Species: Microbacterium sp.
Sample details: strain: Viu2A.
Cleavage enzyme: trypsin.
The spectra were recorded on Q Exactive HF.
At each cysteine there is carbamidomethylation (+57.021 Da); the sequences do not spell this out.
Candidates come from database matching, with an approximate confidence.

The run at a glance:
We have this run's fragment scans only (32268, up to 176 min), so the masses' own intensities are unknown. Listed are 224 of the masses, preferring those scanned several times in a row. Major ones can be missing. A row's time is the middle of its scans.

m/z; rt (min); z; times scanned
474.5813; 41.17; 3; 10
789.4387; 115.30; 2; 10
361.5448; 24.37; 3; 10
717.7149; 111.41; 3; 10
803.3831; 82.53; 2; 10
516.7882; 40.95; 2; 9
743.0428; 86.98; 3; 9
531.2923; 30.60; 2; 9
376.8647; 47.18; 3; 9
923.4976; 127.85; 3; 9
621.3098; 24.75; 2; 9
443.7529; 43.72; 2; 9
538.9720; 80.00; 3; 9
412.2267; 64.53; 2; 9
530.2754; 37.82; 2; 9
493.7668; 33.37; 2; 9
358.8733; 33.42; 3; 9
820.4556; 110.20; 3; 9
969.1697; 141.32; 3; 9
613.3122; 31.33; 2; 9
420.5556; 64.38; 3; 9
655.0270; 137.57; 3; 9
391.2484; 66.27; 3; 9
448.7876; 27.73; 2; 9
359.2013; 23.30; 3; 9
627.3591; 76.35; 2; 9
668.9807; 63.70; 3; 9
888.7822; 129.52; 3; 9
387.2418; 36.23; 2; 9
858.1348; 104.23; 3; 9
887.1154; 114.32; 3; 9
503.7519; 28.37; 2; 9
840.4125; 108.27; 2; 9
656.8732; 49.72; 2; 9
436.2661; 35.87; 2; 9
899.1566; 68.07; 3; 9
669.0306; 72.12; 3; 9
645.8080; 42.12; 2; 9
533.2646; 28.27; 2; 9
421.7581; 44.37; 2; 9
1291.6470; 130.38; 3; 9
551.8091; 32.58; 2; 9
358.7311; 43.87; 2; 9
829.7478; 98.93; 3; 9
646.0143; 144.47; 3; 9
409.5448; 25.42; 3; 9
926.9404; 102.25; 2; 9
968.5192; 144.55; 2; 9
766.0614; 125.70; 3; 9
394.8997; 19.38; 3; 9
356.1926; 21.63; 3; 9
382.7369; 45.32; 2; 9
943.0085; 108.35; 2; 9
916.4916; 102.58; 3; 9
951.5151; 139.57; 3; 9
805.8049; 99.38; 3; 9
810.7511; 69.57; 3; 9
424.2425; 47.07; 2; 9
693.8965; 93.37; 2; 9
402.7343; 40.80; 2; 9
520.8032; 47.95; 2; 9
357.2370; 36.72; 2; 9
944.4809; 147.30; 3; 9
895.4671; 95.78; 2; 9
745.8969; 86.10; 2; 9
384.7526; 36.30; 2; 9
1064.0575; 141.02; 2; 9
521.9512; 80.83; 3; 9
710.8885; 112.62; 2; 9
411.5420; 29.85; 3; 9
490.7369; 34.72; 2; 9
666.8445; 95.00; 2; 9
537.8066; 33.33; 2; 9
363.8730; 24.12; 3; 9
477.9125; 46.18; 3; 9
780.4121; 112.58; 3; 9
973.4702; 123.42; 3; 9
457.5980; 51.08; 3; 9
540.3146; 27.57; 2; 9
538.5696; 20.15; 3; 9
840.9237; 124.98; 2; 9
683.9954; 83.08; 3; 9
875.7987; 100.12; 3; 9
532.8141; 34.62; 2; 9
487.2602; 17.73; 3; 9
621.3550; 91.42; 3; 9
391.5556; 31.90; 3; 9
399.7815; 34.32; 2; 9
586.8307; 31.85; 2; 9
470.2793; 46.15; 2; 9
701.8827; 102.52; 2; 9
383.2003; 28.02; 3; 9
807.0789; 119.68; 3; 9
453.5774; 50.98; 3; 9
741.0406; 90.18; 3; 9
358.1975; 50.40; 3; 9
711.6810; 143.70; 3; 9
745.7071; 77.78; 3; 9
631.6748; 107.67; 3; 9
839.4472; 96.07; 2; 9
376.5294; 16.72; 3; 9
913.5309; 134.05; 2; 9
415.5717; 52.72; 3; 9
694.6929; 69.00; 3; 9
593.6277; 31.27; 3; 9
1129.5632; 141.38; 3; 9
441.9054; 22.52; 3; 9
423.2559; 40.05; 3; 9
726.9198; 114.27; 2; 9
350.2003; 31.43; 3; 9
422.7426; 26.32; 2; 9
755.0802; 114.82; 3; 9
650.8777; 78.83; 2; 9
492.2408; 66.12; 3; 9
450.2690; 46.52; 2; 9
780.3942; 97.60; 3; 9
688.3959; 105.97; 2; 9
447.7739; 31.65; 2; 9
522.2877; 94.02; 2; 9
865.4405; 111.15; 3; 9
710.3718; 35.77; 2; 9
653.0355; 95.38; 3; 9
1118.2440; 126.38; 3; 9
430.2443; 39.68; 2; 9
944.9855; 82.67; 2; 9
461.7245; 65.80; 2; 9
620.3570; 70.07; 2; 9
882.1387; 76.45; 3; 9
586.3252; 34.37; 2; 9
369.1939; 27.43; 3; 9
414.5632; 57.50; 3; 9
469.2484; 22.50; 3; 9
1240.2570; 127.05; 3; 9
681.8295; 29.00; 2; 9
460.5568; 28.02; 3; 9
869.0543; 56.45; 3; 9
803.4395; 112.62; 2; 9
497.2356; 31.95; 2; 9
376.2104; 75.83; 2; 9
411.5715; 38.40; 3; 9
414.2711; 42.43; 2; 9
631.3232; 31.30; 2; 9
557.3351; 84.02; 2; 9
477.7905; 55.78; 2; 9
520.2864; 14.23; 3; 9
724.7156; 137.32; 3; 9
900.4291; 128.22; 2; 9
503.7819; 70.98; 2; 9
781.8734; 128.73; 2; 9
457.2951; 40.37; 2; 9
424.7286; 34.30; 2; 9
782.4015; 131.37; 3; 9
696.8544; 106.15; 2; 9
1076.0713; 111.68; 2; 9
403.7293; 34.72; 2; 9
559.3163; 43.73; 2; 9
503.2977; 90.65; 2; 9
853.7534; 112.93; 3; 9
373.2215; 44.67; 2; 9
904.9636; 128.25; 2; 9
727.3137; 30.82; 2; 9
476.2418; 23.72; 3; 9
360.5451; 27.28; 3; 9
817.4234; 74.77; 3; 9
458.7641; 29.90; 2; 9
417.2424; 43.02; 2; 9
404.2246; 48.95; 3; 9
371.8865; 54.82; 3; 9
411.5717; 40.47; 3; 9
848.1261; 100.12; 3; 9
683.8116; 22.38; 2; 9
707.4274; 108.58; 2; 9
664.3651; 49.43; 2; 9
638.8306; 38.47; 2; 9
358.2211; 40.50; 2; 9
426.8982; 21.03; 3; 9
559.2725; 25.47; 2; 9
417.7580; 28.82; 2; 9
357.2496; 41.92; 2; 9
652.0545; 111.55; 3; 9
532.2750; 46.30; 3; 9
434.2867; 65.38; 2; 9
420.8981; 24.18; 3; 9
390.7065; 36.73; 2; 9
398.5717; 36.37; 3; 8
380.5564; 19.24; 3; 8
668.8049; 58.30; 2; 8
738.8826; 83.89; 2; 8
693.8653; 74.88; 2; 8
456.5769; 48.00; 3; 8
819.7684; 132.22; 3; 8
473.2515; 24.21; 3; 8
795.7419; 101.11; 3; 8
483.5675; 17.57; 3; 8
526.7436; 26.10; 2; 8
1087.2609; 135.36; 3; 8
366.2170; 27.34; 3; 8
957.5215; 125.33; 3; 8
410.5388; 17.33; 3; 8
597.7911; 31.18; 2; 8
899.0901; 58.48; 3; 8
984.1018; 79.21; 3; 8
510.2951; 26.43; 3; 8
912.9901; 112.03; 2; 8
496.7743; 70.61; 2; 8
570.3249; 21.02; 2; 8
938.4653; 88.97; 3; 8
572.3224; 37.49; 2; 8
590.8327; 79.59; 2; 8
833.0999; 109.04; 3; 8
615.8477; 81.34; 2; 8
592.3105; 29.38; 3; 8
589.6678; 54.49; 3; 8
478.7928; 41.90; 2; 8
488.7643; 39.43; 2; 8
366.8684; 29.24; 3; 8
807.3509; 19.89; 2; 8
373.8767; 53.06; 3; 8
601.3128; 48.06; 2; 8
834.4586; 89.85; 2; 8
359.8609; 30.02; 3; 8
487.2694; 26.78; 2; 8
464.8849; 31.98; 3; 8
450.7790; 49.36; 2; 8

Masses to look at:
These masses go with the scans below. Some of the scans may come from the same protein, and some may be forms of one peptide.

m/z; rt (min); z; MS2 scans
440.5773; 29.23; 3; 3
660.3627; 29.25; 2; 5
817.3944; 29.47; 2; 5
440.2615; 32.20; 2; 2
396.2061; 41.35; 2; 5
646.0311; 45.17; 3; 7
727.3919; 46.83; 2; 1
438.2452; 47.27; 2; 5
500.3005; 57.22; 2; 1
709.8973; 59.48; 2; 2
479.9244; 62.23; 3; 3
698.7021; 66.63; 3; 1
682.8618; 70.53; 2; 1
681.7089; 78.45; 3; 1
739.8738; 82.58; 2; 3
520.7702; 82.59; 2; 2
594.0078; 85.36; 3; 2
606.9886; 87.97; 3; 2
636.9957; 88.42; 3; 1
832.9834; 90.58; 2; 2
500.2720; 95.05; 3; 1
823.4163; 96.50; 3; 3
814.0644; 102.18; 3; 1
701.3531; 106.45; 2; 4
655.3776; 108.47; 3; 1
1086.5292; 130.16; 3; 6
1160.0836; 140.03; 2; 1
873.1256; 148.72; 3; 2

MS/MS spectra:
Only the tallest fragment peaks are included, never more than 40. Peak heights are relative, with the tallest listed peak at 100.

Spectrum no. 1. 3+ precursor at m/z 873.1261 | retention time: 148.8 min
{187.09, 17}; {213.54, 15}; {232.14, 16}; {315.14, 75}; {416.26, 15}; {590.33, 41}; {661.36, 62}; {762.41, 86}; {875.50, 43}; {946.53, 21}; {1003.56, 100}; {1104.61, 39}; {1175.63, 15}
Possible sequences: {"GAWLSGASSALGELAAATGALTASSALGR": "good"}
Protein: Acetolactate synthase I/II/III large subunit (ilvB, A0A4Y4B804, Microbacterium maritypicum)
Peak labels: 232.14 y2, 315.14 b3, 416.26 y4, 590.33 y6, 661.36 y7, 762.41 y8, 875.50 y9, 946.53 y10, 1003.56 y11, 1104.61 y12, 1175.63 y13

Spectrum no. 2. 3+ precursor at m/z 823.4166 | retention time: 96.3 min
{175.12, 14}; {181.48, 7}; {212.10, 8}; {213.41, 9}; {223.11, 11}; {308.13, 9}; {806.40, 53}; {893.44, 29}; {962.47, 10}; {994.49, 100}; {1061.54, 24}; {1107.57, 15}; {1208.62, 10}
Possible sequences: {"KFPPSEEFVAQTITSPELYER": "good"}
Protein: Acetyl-coenzyme A synthetase (acsA, A0A4Y4B1X9, Microbacterium maritypicum)
Peak labels: 175.12 y1, 806.40 y6, 893.44 y7, 962.47 b8, 994.49 y8, 1061.54 b9, 1107.57 y9, 1208.62 y10

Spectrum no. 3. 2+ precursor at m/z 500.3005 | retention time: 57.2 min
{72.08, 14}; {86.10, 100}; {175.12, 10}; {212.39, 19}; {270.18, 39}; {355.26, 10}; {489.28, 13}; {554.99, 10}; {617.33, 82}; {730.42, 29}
Possible sequences: {"VGLIGAGGISR": "good"}
Protein: Gfo/Idh/MocA family oxidoreductase (F6W70_16005, A0AAD3WZB3, Microbacterium maritypicum)
Peak labels: 72.08 imm(V), 86.10 imm(L/I), 175.12 y1, 270.18 b3, 489.28 y5, 617.33 y7, 730.42 y8

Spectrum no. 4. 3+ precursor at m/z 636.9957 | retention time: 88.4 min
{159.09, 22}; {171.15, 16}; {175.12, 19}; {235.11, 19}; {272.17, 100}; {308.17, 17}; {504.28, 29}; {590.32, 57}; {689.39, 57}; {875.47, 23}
Possible sequences: {"GIHAEPWDKWVSVATGR": "good"}
Protein: Bifunctional dTDP-4-dehydrorhamnose 3,5-epimerase family protein/NAD(P)-dependent oxidoreductase (NMQ05_11505, A0ACD4B2H5, Microbacterium maritypicum)
Peak labels: 159.09 imm(W), 175.12 y1, 308.17 b3, 590.32 y6, 689.39 y7, 875.47 y8

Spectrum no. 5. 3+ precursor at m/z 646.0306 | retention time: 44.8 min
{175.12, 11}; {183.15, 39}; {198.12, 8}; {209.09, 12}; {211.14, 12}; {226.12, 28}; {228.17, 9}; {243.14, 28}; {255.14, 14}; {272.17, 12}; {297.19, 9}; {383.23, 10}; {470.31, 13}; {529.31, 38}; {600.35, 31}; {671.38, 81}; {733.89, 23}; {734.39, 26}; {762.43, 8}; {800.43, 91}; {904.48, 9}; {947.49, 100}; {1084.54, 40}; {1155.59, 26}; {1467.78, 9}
Possible sequences: {"KVNKPLTAHFEAAGVTPR": "firm"}
Protein: Large ribosomal subunit protein uL3 (rplC, A0AAJ5V914, Microbacterium maritypicum)
Peak labels: 175.12 y1, 211.14 b2-NH3, 228.17 b2, 243.14 internal NK, 255.14 y2-NH3, 272.17 y2, 383.23 internal PLTA, 470.31 b4, 529.31 y5, 600.35 y6, 671.38 y7, 733.89 y14^2, 734.39 y14^2 isotope, 800.43 y8, 904.48 y17^2, 947.49 y9, 1084.54 y10, 1155.59 y11

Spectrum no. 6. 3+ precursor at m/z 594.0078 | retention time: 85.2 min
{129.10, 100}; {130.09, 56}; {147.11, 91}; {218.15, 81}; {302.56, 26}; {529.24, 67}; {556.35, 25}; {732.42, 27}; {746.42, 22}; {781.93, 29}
Possible sequences: {"RAGEDALRELIPGLAAK": "good"}
Protein: SDR family NAD(P)-dependent oxidoreductase (F6W70_08195, A0AAD4A0A2, Microbacterium maritypicum)
Peak labels: 129.10 y1-H2O, 130.09 y1-NH3, 147.11 y1, 218.15 y2, 529.24 b5, 556.35 y6, 746.42 b14^2, 781.93 b15^2

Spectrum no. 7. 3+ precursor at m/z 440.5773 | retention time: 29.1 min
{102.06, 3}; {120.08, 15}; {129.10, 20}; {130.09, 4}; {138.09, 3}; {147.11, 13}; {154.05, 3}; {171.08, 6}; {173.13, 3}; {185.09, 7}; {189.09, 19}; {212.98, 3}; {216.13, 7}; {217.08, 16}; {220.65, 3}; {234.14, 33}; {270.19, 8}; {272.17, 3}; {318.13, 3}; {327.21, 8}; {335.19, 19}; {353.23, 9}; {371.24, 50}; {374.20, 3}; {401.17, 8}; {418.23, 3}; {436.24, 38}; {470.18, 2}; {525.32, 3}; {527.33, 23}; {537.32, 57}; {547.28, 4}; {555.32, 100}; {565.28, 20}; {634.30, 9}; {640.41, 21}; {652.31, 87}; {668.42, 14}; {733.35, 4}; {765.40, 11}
Possible sequences: {"RLTPSISETTSK": "firm"}
Protein: Succinate dehydrogenase, cytochrome b556 subunit (sdhC, A0ACD4B9J3, Microbacterium maritypicum)
Peak labels: 102.06 imm(E), 129.10 y1-H2O, 130.09 y1-NH3, 147.11 y1, 171.08 internal TS-H2O, 185.09 internal PS, 189.09 internal TS, 216.13 y2-H2O, 217.08 internal SE, 234.14 y2, 270.19 b2, 318.13 internal SET, 335.19 y3, 353.23 b3-H2O, 371.24 b3, 374.20 y7-H2O^2, 418.23 y4-H2O, 436.24 y4, 527.33 a5, 537.32 b5-H2O, 547.28 y5-H2O, 555.32 b5, 565.28 y5, 634.30 y6-H2O, 652.31 y6, 765.40 y7

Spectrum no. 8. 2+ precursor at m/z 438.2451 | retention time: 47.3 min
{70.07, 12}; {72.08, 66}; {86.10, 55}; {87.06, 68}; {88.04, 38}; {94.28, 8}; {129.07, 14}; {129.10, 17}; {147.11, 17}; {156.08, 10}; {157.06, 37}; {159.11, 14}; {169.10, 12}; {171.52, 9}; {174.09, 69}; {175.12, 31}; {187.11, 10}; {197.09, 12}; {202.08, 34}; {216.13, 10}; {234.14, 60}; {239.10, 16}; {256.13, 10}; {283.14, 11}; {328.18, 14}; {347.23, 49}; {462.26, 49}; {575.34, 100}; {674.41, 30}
Possible sequences: {"NSVLDLSK": "firm"}
Protein: Bifunctional dTDP-4-dehydrorhamnose 3,5-epimerase family protein/NAD(P)-dependent oxidoreductase (NMQ05_11505, A0ACD4B2H5, Microbacterium maritypicum)
Peak labels: 72.08 imm(V), 86.10 imm(L/I), 87.06 a1, 88.04 imm(D), 129.10 y1-H2O, 147.11 y1, 159.11 internal SV-CO, 169.10 internal SV-H2O, 174.09 a2, 187.11 internal SV, 202.08 b2, 216.13 y2-H2O, 234.14 y2, 283.14 b3-H2O, 347.23 y3, 462.26 y4, 575.34 y5, 674.41 y6

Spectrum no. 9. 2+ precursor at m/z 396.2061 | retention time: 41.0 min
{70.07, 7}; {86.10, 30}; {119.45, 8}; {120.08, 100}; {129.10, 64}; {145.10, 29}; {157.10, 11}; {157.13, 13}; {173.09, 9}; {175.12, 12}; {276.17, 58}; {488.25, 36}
Possible sequences: {"GVFPDTR": "firm"}
Protein: Acetolactate synthase I/II/III large subunit (ilvB, A0A4Y4B804, Microbacterium maritypicum)
Peak labels: 70.07 imm(P), 120.08 imm(F), 129.10 a2, 157.10 b2, 175.12 y1, 276.17 y2, 488.25 y4

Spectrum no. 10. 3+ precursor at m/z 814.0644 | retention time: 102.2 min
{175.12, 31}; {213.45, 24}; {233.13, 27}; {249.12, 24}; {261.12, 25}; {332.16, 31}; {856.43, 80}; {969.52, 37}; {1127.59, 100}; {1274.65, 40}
Possible sequences: {"SATFEIDAPYAFGTISVEAGTHR": "tentative"}
Protein: Peptide chain release factor 2 (prfB, A0ACD4BA32, Microbacterium maritypicum), if the peptide is right
Peak labels: 175.12 y1, 249.12 internal TF, 332.16 internal APY, 856.43 y8, 969.52 y9, 1127.59 y11, 1274.65 y12

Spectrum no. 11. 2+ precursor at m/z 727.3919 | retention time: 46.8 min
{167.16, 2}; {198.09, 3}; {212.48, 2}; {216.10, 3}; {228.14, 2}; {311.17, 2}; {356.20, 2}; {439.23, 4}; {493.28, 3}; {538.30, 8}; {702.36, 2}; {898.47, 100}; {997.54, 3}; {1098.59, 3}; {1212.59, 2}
Possible sequences: {"AGINTVPVGQAEAAR": "good"}
Protein: Amino acid ABC transporter permease (NMQ05_06640, A0ACD4B9R8, Microbacterium maritypicum)
Peak labels: 198.09 internal NT-H2O, 216.10 internal NT, 228.14 internal IN, 356.20 b4, 439.23 b5-H2O, 538.30 b6-H2O, 702.36 y7, 898.47 y9, 997.54 y10, 1098.59 y11

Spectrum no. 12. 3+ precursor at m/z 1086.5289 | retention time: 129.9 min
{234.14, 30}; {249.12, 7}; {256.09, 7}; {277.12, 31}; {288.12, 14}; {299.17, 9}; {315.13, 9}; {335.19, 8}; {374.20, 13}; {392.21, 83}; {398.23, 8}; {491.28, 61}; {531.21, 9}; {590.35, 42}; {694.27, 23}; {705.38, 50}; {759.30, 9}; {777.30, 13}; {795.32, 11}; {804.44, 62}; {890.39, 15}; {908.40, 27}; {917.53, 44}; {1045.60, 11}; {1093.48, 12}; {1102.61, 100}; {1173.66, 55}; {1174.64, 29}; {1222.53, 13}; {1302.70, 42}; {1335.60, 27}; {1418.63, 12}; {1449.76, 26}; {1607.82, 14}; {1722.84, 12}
Possible sequences: {"TADAGDYTLGQELTVDGTFEAGQLVDVVGTSK": "firm"}
Protein: Large ribosomal subunit protein uL3 (rplC, A0AAJ5V914, Microbacterium maritypicum)
Peak labels: 234.14 y2, 249.12 internal TF, 277.12 internal FE, 288.12 b3, 299.17 internal LGQ, 315.13 internal GQE, 335.19 y3, 374.20 y4-H2O, 392.21 y4, 491.28 y5, 531.21 b6, 590.35 y6, 694.27 b7, 705.38 y7, 777.30 b8-H2O, 795.32 b8, 804.44 y8, 890.39 b9-H2O, 908.40 b9, 917.53 y9, 1045.60 y10, 1093.48 b11, 1102.61 y11, 1173.66 y12, 1222.53 b12, 1302.70 y13, 1335.60 b13, 1418.63 b14-H2O, 1449.76 y14, 1607.82 y16, 1722.84 y17

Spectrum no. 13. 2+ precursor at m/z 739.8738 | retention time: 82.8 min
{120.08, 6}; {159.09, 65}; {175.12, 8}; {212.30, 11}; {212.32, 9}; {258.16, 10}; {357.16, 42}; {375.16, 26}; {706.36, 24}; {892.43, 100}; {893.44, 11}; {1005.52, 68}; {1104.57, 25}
Possible sequences: {"TSWVIGEGNNFVR": "good"}
Protein: Bifunctional dTDP-4-dehydrorhamnose 3,5-epimerase family protein/NAD(P)-dependent oxidoreductase (NMQ05_11505, A0ACD4B2H5, Microbacterium maritypicum)
Peak labels: 120.08 imm(F), 159.09 imm(W), 175.12 y1, 357.16 b3-H2O, 375.16 b3, 706.36 y6, 892.43 y8, 1005.52 y9, 1104.57 y10

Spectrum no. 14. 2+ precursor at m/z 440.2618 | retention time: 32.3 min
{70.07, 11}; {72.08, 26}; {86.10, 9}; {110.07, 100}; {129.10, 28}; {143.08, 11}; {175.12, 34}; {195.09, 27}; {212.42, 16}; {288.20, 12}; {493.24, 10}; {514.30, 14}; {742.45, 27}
Possible sequences: {"HGLQGVLR": "firm"}
Protein: Kynureninase (PWF71_14335, A0AAJ6AMB6, Microbacterium maritypicum)
Peak labels: 72.08 imm(V), 86.10 imm(L/I), 110.07 imm(H), 175.12 y1, 195.09 b2, 288.20 y2, 742.45 y7

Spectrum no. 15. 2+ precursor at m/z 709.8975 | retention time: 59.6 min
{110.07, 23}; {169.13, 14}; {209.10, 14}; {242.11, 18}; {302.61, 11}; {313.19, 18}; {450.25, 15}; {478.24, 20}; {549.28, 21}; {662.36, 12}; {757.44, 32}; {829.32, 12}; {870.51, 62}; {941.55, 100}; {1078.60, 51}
Possible sequences: {"SGPVHALVQVAGGAR": "good"}
Protein: SDR family oxidoreductase (NMQ05_11115, A0ACD4B2B6, Microbacterium maritypicum)
Peak labels: 110.07 imm(H), 209.10 internal HA, 242.11 b3, 450.25 a5, 478.24 b5, 549.28 b6, 662.36 b7, 757.44 y8, 870.51 y9, 941.55 y10, 1078.60 y11

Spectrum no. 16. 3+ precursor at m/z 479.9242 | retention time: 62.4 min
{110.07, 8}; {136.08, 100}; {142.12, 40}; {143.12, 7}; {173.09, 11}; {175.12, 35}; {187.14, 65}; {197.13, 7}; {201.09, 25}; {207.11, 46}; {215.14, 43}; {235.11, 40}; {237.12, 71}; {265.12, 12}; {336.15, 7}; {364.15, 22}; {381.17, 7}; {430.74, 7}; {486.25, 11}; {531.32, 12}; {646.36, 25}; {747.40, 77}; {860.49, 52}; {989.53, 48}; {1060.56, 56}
Possible sequences: {"ITYAELTDEVKR": "firm"}
Protein: Acetyl-coenzyme A synthetase (acsA, A0A4Y4B1X9, Microbacterium maritypicum)
Peak labels: 136.08 imm(Y), 173.09 internal AE-CO, 175.12 y1, 187.14 a2, 197.13 b2-H2O, 201.09 internal AE, 207.11 internal YA-CO, 215.14 b2, 235.11 internal YA, 237.12 internal TY-CO, 265.12 internal TY, 336.15 internal TYA, 364.15 internal YAE, 430.74 y7^2, 531.32 y4, 646.36 y5, 747.40 y6, 860.49 y7, 989.53 y8, 1060.56 y9

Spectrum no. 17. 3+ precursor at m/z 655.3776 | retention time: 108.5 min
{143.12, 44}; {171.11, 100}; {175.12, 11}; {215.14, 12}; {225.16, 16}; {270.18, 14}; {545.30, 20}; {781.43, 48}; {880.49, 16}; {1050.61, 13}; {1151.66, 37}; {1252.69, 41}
Possible sequences: {"VAVETLVTTGLVHVAGEIR": "firm"}
Protein: Methionine adenosyltransferase (metK, A0ACD4BAM5, Microbacterium maritypicum)
Peak labels: 143.12 a2, 171.11 b2, 175.12 y1, 215.14 internal TL, 270.18 b3, 545.30 y5, 781.43 y7, 880.49 y8, 1050.61 y10, 1151.66 y11, 1252.69 y12

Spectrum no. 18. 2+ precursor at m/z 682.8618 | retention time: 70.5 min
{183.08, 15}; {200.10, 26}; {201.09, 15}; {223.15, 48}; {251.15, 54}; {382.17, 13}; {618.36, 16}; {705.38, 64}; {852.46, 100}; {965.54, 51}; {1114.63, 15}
Possible sequences: {"EAAQLFSASTIAR": "good"}
Protein: Glutamine synthetase (F6W70_04225, A0AAD3ZZK1, Microbacterium maritypicum)
Peak labels: 183.08 b2-H2O, 200.10 internal AQ, 201.09 b2, 382.17 b4-H2O, 618.36 y6, 705.38 y7, 852.46 y8, 965.54 y9

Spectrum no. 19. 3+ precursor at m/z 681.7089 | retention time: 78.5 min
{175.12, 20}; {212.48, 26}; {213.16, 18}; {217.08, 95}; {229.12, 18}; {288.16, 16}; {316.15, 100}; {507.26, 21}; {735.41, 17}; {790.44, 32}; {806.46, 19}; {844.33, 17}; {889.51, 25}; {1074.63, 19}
Possible sequences: {"TDVLPAGSLDGKVALVTGSSR": "good"}
Protein: SDR family NAD(P)-dependent oxidoreductase (F6W70_08195, A0AAD4A0A2, Microbacterium maritypicum)
Peak labels: 175.12 y1, 213.16 internal VL, 217.08 b2, 229.12 internal LD, 288.16 a3, 316.15 b3, 507.26 y5, 790.44 y8, 889.51 y9, 1074.63 y11

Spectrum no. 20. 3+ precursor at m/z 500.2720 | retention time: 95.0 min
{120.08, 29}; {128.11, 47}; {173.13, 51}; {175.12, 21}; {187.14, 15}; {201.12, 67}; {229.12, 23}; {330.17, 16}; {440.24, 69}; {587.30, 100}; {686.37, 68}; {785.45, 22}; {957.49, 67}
Possible sequences: {"VTLDLGDVVFGAHR": "firm"}
Protein: Molecular chaperone DnaJ (dnaJ, A0ACD4BAN5, Microbacterium maritypicum)
Peak labels: 120.08 imm(F), 173.13 a2, 175.12 y1, 201.12 b2, 229.12 internal LD, 330.17 internal TLD, 440.24 y4, 587.30 y5, 686.37 y6, 785.45 y7, 957.49 y9

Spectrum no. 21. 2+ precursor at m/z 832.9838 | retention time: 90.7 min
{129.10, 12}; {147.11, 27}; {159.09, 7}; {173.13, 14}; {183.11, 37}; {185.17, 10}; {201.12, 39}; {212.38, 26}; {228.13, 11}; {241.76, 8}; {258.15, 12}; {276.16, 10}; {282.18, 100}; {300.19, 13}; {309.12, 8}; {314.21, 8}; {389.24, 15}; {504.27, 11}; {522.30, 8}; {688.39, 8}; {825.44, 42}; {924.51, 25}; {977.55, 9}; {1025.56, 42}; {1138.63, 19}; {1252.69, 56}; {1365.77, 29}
Possible sequences: {"VTVLNLTVHAIDIEK": "firm"}
Protein: Large ribosomal subunit protein uL3 (rplC, A0AAJ5V914, Microbacterium maritypicum)
Peak labels: 129.10 y1-H2O, 147.11 y1, 173.13 a2, 183.11 b2-H2O, 201.12 b2, 228.13 internal LN, 258.15 y2-H2O, 276.16 y2, 282.18 b3-H2O, 300.19 b3, 314.21 internal TVL, 389.24 y3, 504.27 y4, 688.39 y6, 825.44 y7, 924.51 y8, 1025.56 y9, 1252.69 y11, 1365.77 y12

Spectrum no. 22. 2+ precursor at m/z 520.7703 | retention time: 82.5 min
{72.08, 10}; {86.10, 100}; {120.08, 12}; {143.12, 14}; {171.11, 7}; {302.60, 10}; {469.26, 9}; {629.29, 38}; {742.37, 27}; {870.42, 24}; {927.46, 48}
Possible sequences: {"IGQLCFFR": "firm"}
Protein: dCTP deaminase, dUMP-forming (dcd, A0A4Y4B928, Microbacterium maritypicum)
Peak labels: 86.10 imm(L/I), 120.08 imm(F), 143.12 a2, 171.11 b2, 469.26 y3, 629.29 y4, 742.37 y5, 870.42 y6, 927.46 y7

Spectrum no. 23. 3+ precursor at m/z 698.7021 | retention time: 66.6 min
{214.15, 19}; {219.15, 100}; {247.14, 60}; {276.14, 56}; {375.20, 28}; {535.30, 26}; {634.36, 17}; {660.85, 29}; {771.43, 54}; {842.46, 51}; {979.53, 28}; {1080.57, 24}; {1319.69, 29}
Possible sequences: {"VFQIDTAPAATHAHVGGFVR": "good"}
Protein: Acetolactate synthase I/II/III large subunit (ilvB, A0A4Y4B804, Microbacterium maritypicum)
Peak labels: 219.15 a2, 247.14 b2, 276.14 internal FQ, 375.20 b3, 535.30 y5, 634.36 y6, 771.43 y7, 842.46 y8, 979.53 y9, 1080.57 y10, 1319.69 y13

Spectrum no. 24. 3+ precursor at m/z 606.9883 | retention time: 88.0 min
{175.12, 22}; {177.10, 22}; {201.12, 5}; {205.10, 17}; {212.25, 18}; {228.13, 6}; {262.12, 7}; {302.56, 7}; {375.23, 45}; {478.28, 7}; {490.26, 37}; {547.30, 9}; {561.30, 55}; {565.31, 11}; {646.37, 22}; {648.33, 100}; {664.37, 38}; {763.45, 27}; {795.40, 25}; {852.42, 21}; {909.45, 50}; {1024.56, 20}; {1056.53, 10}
Possible sequences: {"VGAIHSVVFGGFSADSLR": "fair", "IGAVHSVVFGGFSADSLR": "speculative"}
More than one sequence is compatible with the scan.
Protein: Acetyl-coenzyme A synthetase (acsA, A0A4Y4B1X9, Microbacterium maritypicum), if the peptide is right
Peak labels, taking the likeliest candidate: 175.12 y1, 177.10 internal FG-CO, 201.12 internal SL, 205.10 internal FG, 228.13 b3, 262.12 internal FGG, 375.23 y3, 478.28 b5, 490.26 y4, 547.30 b6-H2O, 561.30 y5, 565.31 b6, 646.37 b7-H2O, 648.33 y6, 664.37 b7, 763.45 b8, 795.40 y7, 852.42 y8, 909.45 y9, 1024.56 b11, 1056.53 y10

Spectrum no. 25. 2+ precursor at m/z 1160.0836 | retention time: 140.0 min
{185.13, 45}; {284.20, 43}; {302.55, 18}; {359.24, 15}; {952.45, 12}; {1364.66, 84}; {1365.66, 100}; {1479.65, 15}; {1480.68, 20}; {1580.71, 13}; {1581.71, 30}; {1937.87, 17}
Possible sequences: {"ALVVGADLTDPESVAEMFDAIR": "good"}
Protein: SDR family NAD(P)-dependent oxidoreductase (F6W70_08195, A0AAD4A0A2, Microbacterium maritypicum)
Peak labels: 185.13 b2, 284.20 b3, 359.24 y3, 952.45 y8, 1364.66 y12, 1365.66 y12 isotope

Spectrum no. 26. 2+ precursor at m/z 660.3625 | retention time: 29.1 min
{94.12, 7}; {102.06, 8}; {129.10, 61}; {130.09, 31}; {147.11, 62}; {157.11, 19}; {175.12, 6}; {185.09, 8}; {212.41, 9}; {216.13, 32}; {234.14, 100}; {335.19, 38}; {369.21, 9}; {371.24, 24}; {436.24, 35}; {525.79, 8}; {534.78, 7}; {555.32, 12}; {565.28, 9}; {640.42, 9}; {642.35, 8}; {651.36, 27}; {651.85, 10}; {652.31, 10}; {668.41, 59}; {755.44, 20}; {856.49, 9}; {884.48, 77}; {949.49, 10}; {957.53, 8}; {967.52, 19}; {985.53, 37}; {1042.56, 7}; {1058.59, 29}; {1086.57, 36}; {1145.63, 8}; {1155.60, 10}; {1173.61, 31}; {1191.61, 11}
The same neutral mass as scan 7, in a different charge state and at about the same time. Recurring here: that scan's b3, b5, y1, y2, y3, y4, y5 and y6.
Possible sequences: {"RLTPSISETTSK": "firm"}
Protein: Succinate dehydrogenase, cytochrome b556 subunit (sdhC, A0ACD4B9J3, Microbacterium maritypicum)
Peak labels: 102.06 imm(E), 129.10 y1-H2O, 130.09 y1-NH3, 147.11 y1, 185.09 internal PS, 216.13 y2-H2O, 234.14 y2, 335.19 y3, 369.21 b7-H2O^2, 371.24 b3, 436.24 y4, 534.78 b10-H2O^2, 555.32 b5, 565.28 y5, 640.42 a6, 651.36 parent-H2O^2, 651.85 parent-NH3^2, 652.31 y6, 668.41 b6, 755.44 b7, 856.49 a8, 884.48 b8, 957.53 a9, 967.52 b9-H2O, 985.53 b9, 1058.59 a10, 1086.57 b10, 1155.60 b11-H2O, 1173.61 b11

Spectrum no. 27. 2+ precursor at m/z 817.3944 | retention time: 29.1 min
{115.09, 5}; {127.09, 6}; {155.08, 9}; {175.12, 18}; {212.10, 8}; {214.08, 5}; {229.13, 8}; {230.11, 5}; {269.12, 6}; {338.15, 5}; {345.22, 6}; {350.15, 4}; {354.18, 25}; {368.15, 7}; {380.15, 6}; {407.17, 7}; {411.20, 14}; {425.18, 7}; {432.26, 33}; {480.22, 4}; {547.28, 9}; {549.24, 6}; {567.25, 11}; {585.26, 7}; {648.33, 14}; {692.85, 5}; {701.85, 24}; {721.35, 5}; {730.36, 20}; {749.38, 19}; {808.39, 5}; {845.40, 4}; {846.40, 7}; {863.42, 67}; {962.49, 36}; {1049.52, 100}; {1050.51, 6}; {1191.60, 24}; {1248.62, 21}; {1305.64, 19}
Possible sequences: unassigned

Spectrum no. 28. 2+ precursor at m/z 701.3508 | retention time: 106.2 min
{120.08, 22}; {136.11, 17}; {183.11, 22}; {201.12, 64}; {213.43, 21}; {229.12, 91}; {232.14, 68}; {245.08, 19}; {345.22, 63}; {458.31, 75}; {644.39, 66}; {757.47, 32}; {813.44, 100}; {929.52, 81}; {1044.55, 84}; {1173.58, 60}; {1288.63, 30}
Possible sequences: {"LDEDGDLWLLGR": "good"}
Protein: Acetyl-coenzyme A synthetase (acsA, A0A4Y4B1X9, Microbacterium maritypicum)
Peak labels: 201.12 a2, 229.12 b2, 232.14 y2, 245.08 internal DE, 345.22 y3, 458.31 y4, 644.39 y5, 757.47 y6, 929.52 y8, 1044.55 y9, 1173.58 y10, 1288.63 y11

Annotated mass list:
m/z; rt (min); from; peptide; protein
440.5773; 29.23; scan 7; RLTPSISETTSK; sdhC
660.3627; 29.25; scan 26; RLTPSISETTSK; sdhC
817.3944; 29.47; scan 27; not assigned; -
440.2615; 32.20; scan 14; HGLQGVLR; Kynureninase (A0AAJ6AMB6)
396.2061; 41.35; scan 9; GVFPDTR; ilvB
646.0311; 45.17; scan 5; KVNKPLTAHFEAAGVTPR; rplC
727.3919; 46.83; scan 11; AGINTVPVGQAEAAR; Amino acid ABC transporter permease (A0ACD4B9R8)
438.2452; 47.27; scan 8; NSVLDLSK; Bifunctional dTDP-4-dehydrorhamnose 3,5-epimerase family protein/NAD(P)-dependent oxidoreductase (A0ACD4B2H5)
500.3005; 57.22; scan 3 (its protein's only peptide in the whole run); VGLIGAGGISR; Gfo/Idh/MocA family oxidoreductase (A0AAD3WZB3) (rests on one peptide)
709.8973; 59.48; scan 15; SGPVHALVQVAGGAR; SDR family oxidoreductase (A0ACD4B2B6)
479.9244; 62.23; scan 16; ITYAELTDEVKR; acsA
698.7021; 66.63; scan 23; VFQIDTAPAATHAHVGGFVR; ilvB
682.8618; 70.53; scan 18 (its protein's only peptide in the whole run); EAAQLFSASTIAR; Glutamine synthetase (A0AAD3ZZK1) (rests on one peptide)
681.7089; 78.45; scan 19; TDVLPAGSLDGKVALVTGSSR; SDR family NAD(P)-dependent oxidoreductase (A0AAD4A0A2)
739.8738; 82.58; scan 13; TSWVIGEGNNFVR; Bifunctional dTDP-4-dehydrorhamnose 3,5-epimerase family protein/NAD(P)-dependent oxidoreductase (A0ACD4B2H5)
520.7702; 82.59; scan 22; IGQLCFFR; dcd
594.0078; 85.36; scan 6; RAGEDALRELIPGLAAK; SDR family NAD(P)-dependent oxidoreductase (A0AAD4A0A2)
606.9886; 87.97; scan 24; VGAIHSVVFGGFSADSLR (uncertain); acsA, if the peptide is right
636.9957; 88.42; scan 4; GIHAEPWDKWVSVATGR; Bifunctional dTDP-4-dehydrorhamnose 3,5-epimerase family protein/NAD(P)-dependent oxidoreductase (A0ACD4B2H5)
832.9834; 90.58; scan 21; VTVLNLTVHAIDIEK; rplC
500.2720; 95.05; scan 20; VTLDLGDVVFGAHR; dnaJ
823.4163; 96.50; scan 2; KFPPSEEFVAQTITSPELYER; acsA
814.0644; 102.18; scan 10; SATFEIDAPYAFGTISVEAGTHR (uncertain); prfB, if the peptide is right
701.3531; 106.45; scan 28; LDEDGDLWLLGR; acsA
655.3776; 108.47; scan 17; VAVETLVTTGLVHVAGEIR; metK
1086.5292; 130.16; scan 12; TADAGDYTLGQELTVDGTFEAGQLVDVVGTSK; rplC
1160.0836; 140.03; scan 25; ALVVGADLTDPESVAEMFDAIR; SDR family NAD(P)-dependent oxidoreductase (A0AAD4A0A2)
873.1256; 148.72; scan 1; GAWLSGASSALGELAAATGALTASSALGR; ilvB

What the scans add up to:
- Scans 1, 9 and 23: 3 peptides of Acetolactate synthase I/II/III large subunit (ilvB, A0A4Y4B804, Microbacterium maritypicum). These scans cover residues 208-243 and 291-310 of its 549 residues.
- Scans 2, 16 and 28: 3 peptides of Acetyl-coenzyme A synthetase (acsA, A0A4Y4B1X9, Microbacterium maritypicum). These scans cover residues 14-34, 110-121 and 512-523 of its 655 residues. Scan 24 may belong here too.
- Scans 4, 8 and 13: 3 peptides of Bifunctional dTDP-4-dehydrorhamnose 3,5-epimerase family protein/NAD(P)-dependent oxidoreductase (NMQ05_11505, A0ACD4B2H5, Microbacterium maritypicum). These scans cover residues 68-84, 333-345 and 441-448 of its 469 residues.
- Scans 5, 12 and 21: 3 peptides of Large ribosomal subunit protein uL3 (rplC, A0AAJ5V914, Microbacterium maritypicum). These scans cover residues 67-84, 92-123 and 179-193 of its 219 residues.
- Scans 6, 19 and 25: 3 peptides of SDR family NAD(P)-dependent oxidoreductase (F6W70_08195, A0AAD4A0A2, Microbacterium maritypicum). These scans cover residues 2-22, 64-85 and 164-180 of its 254 residues.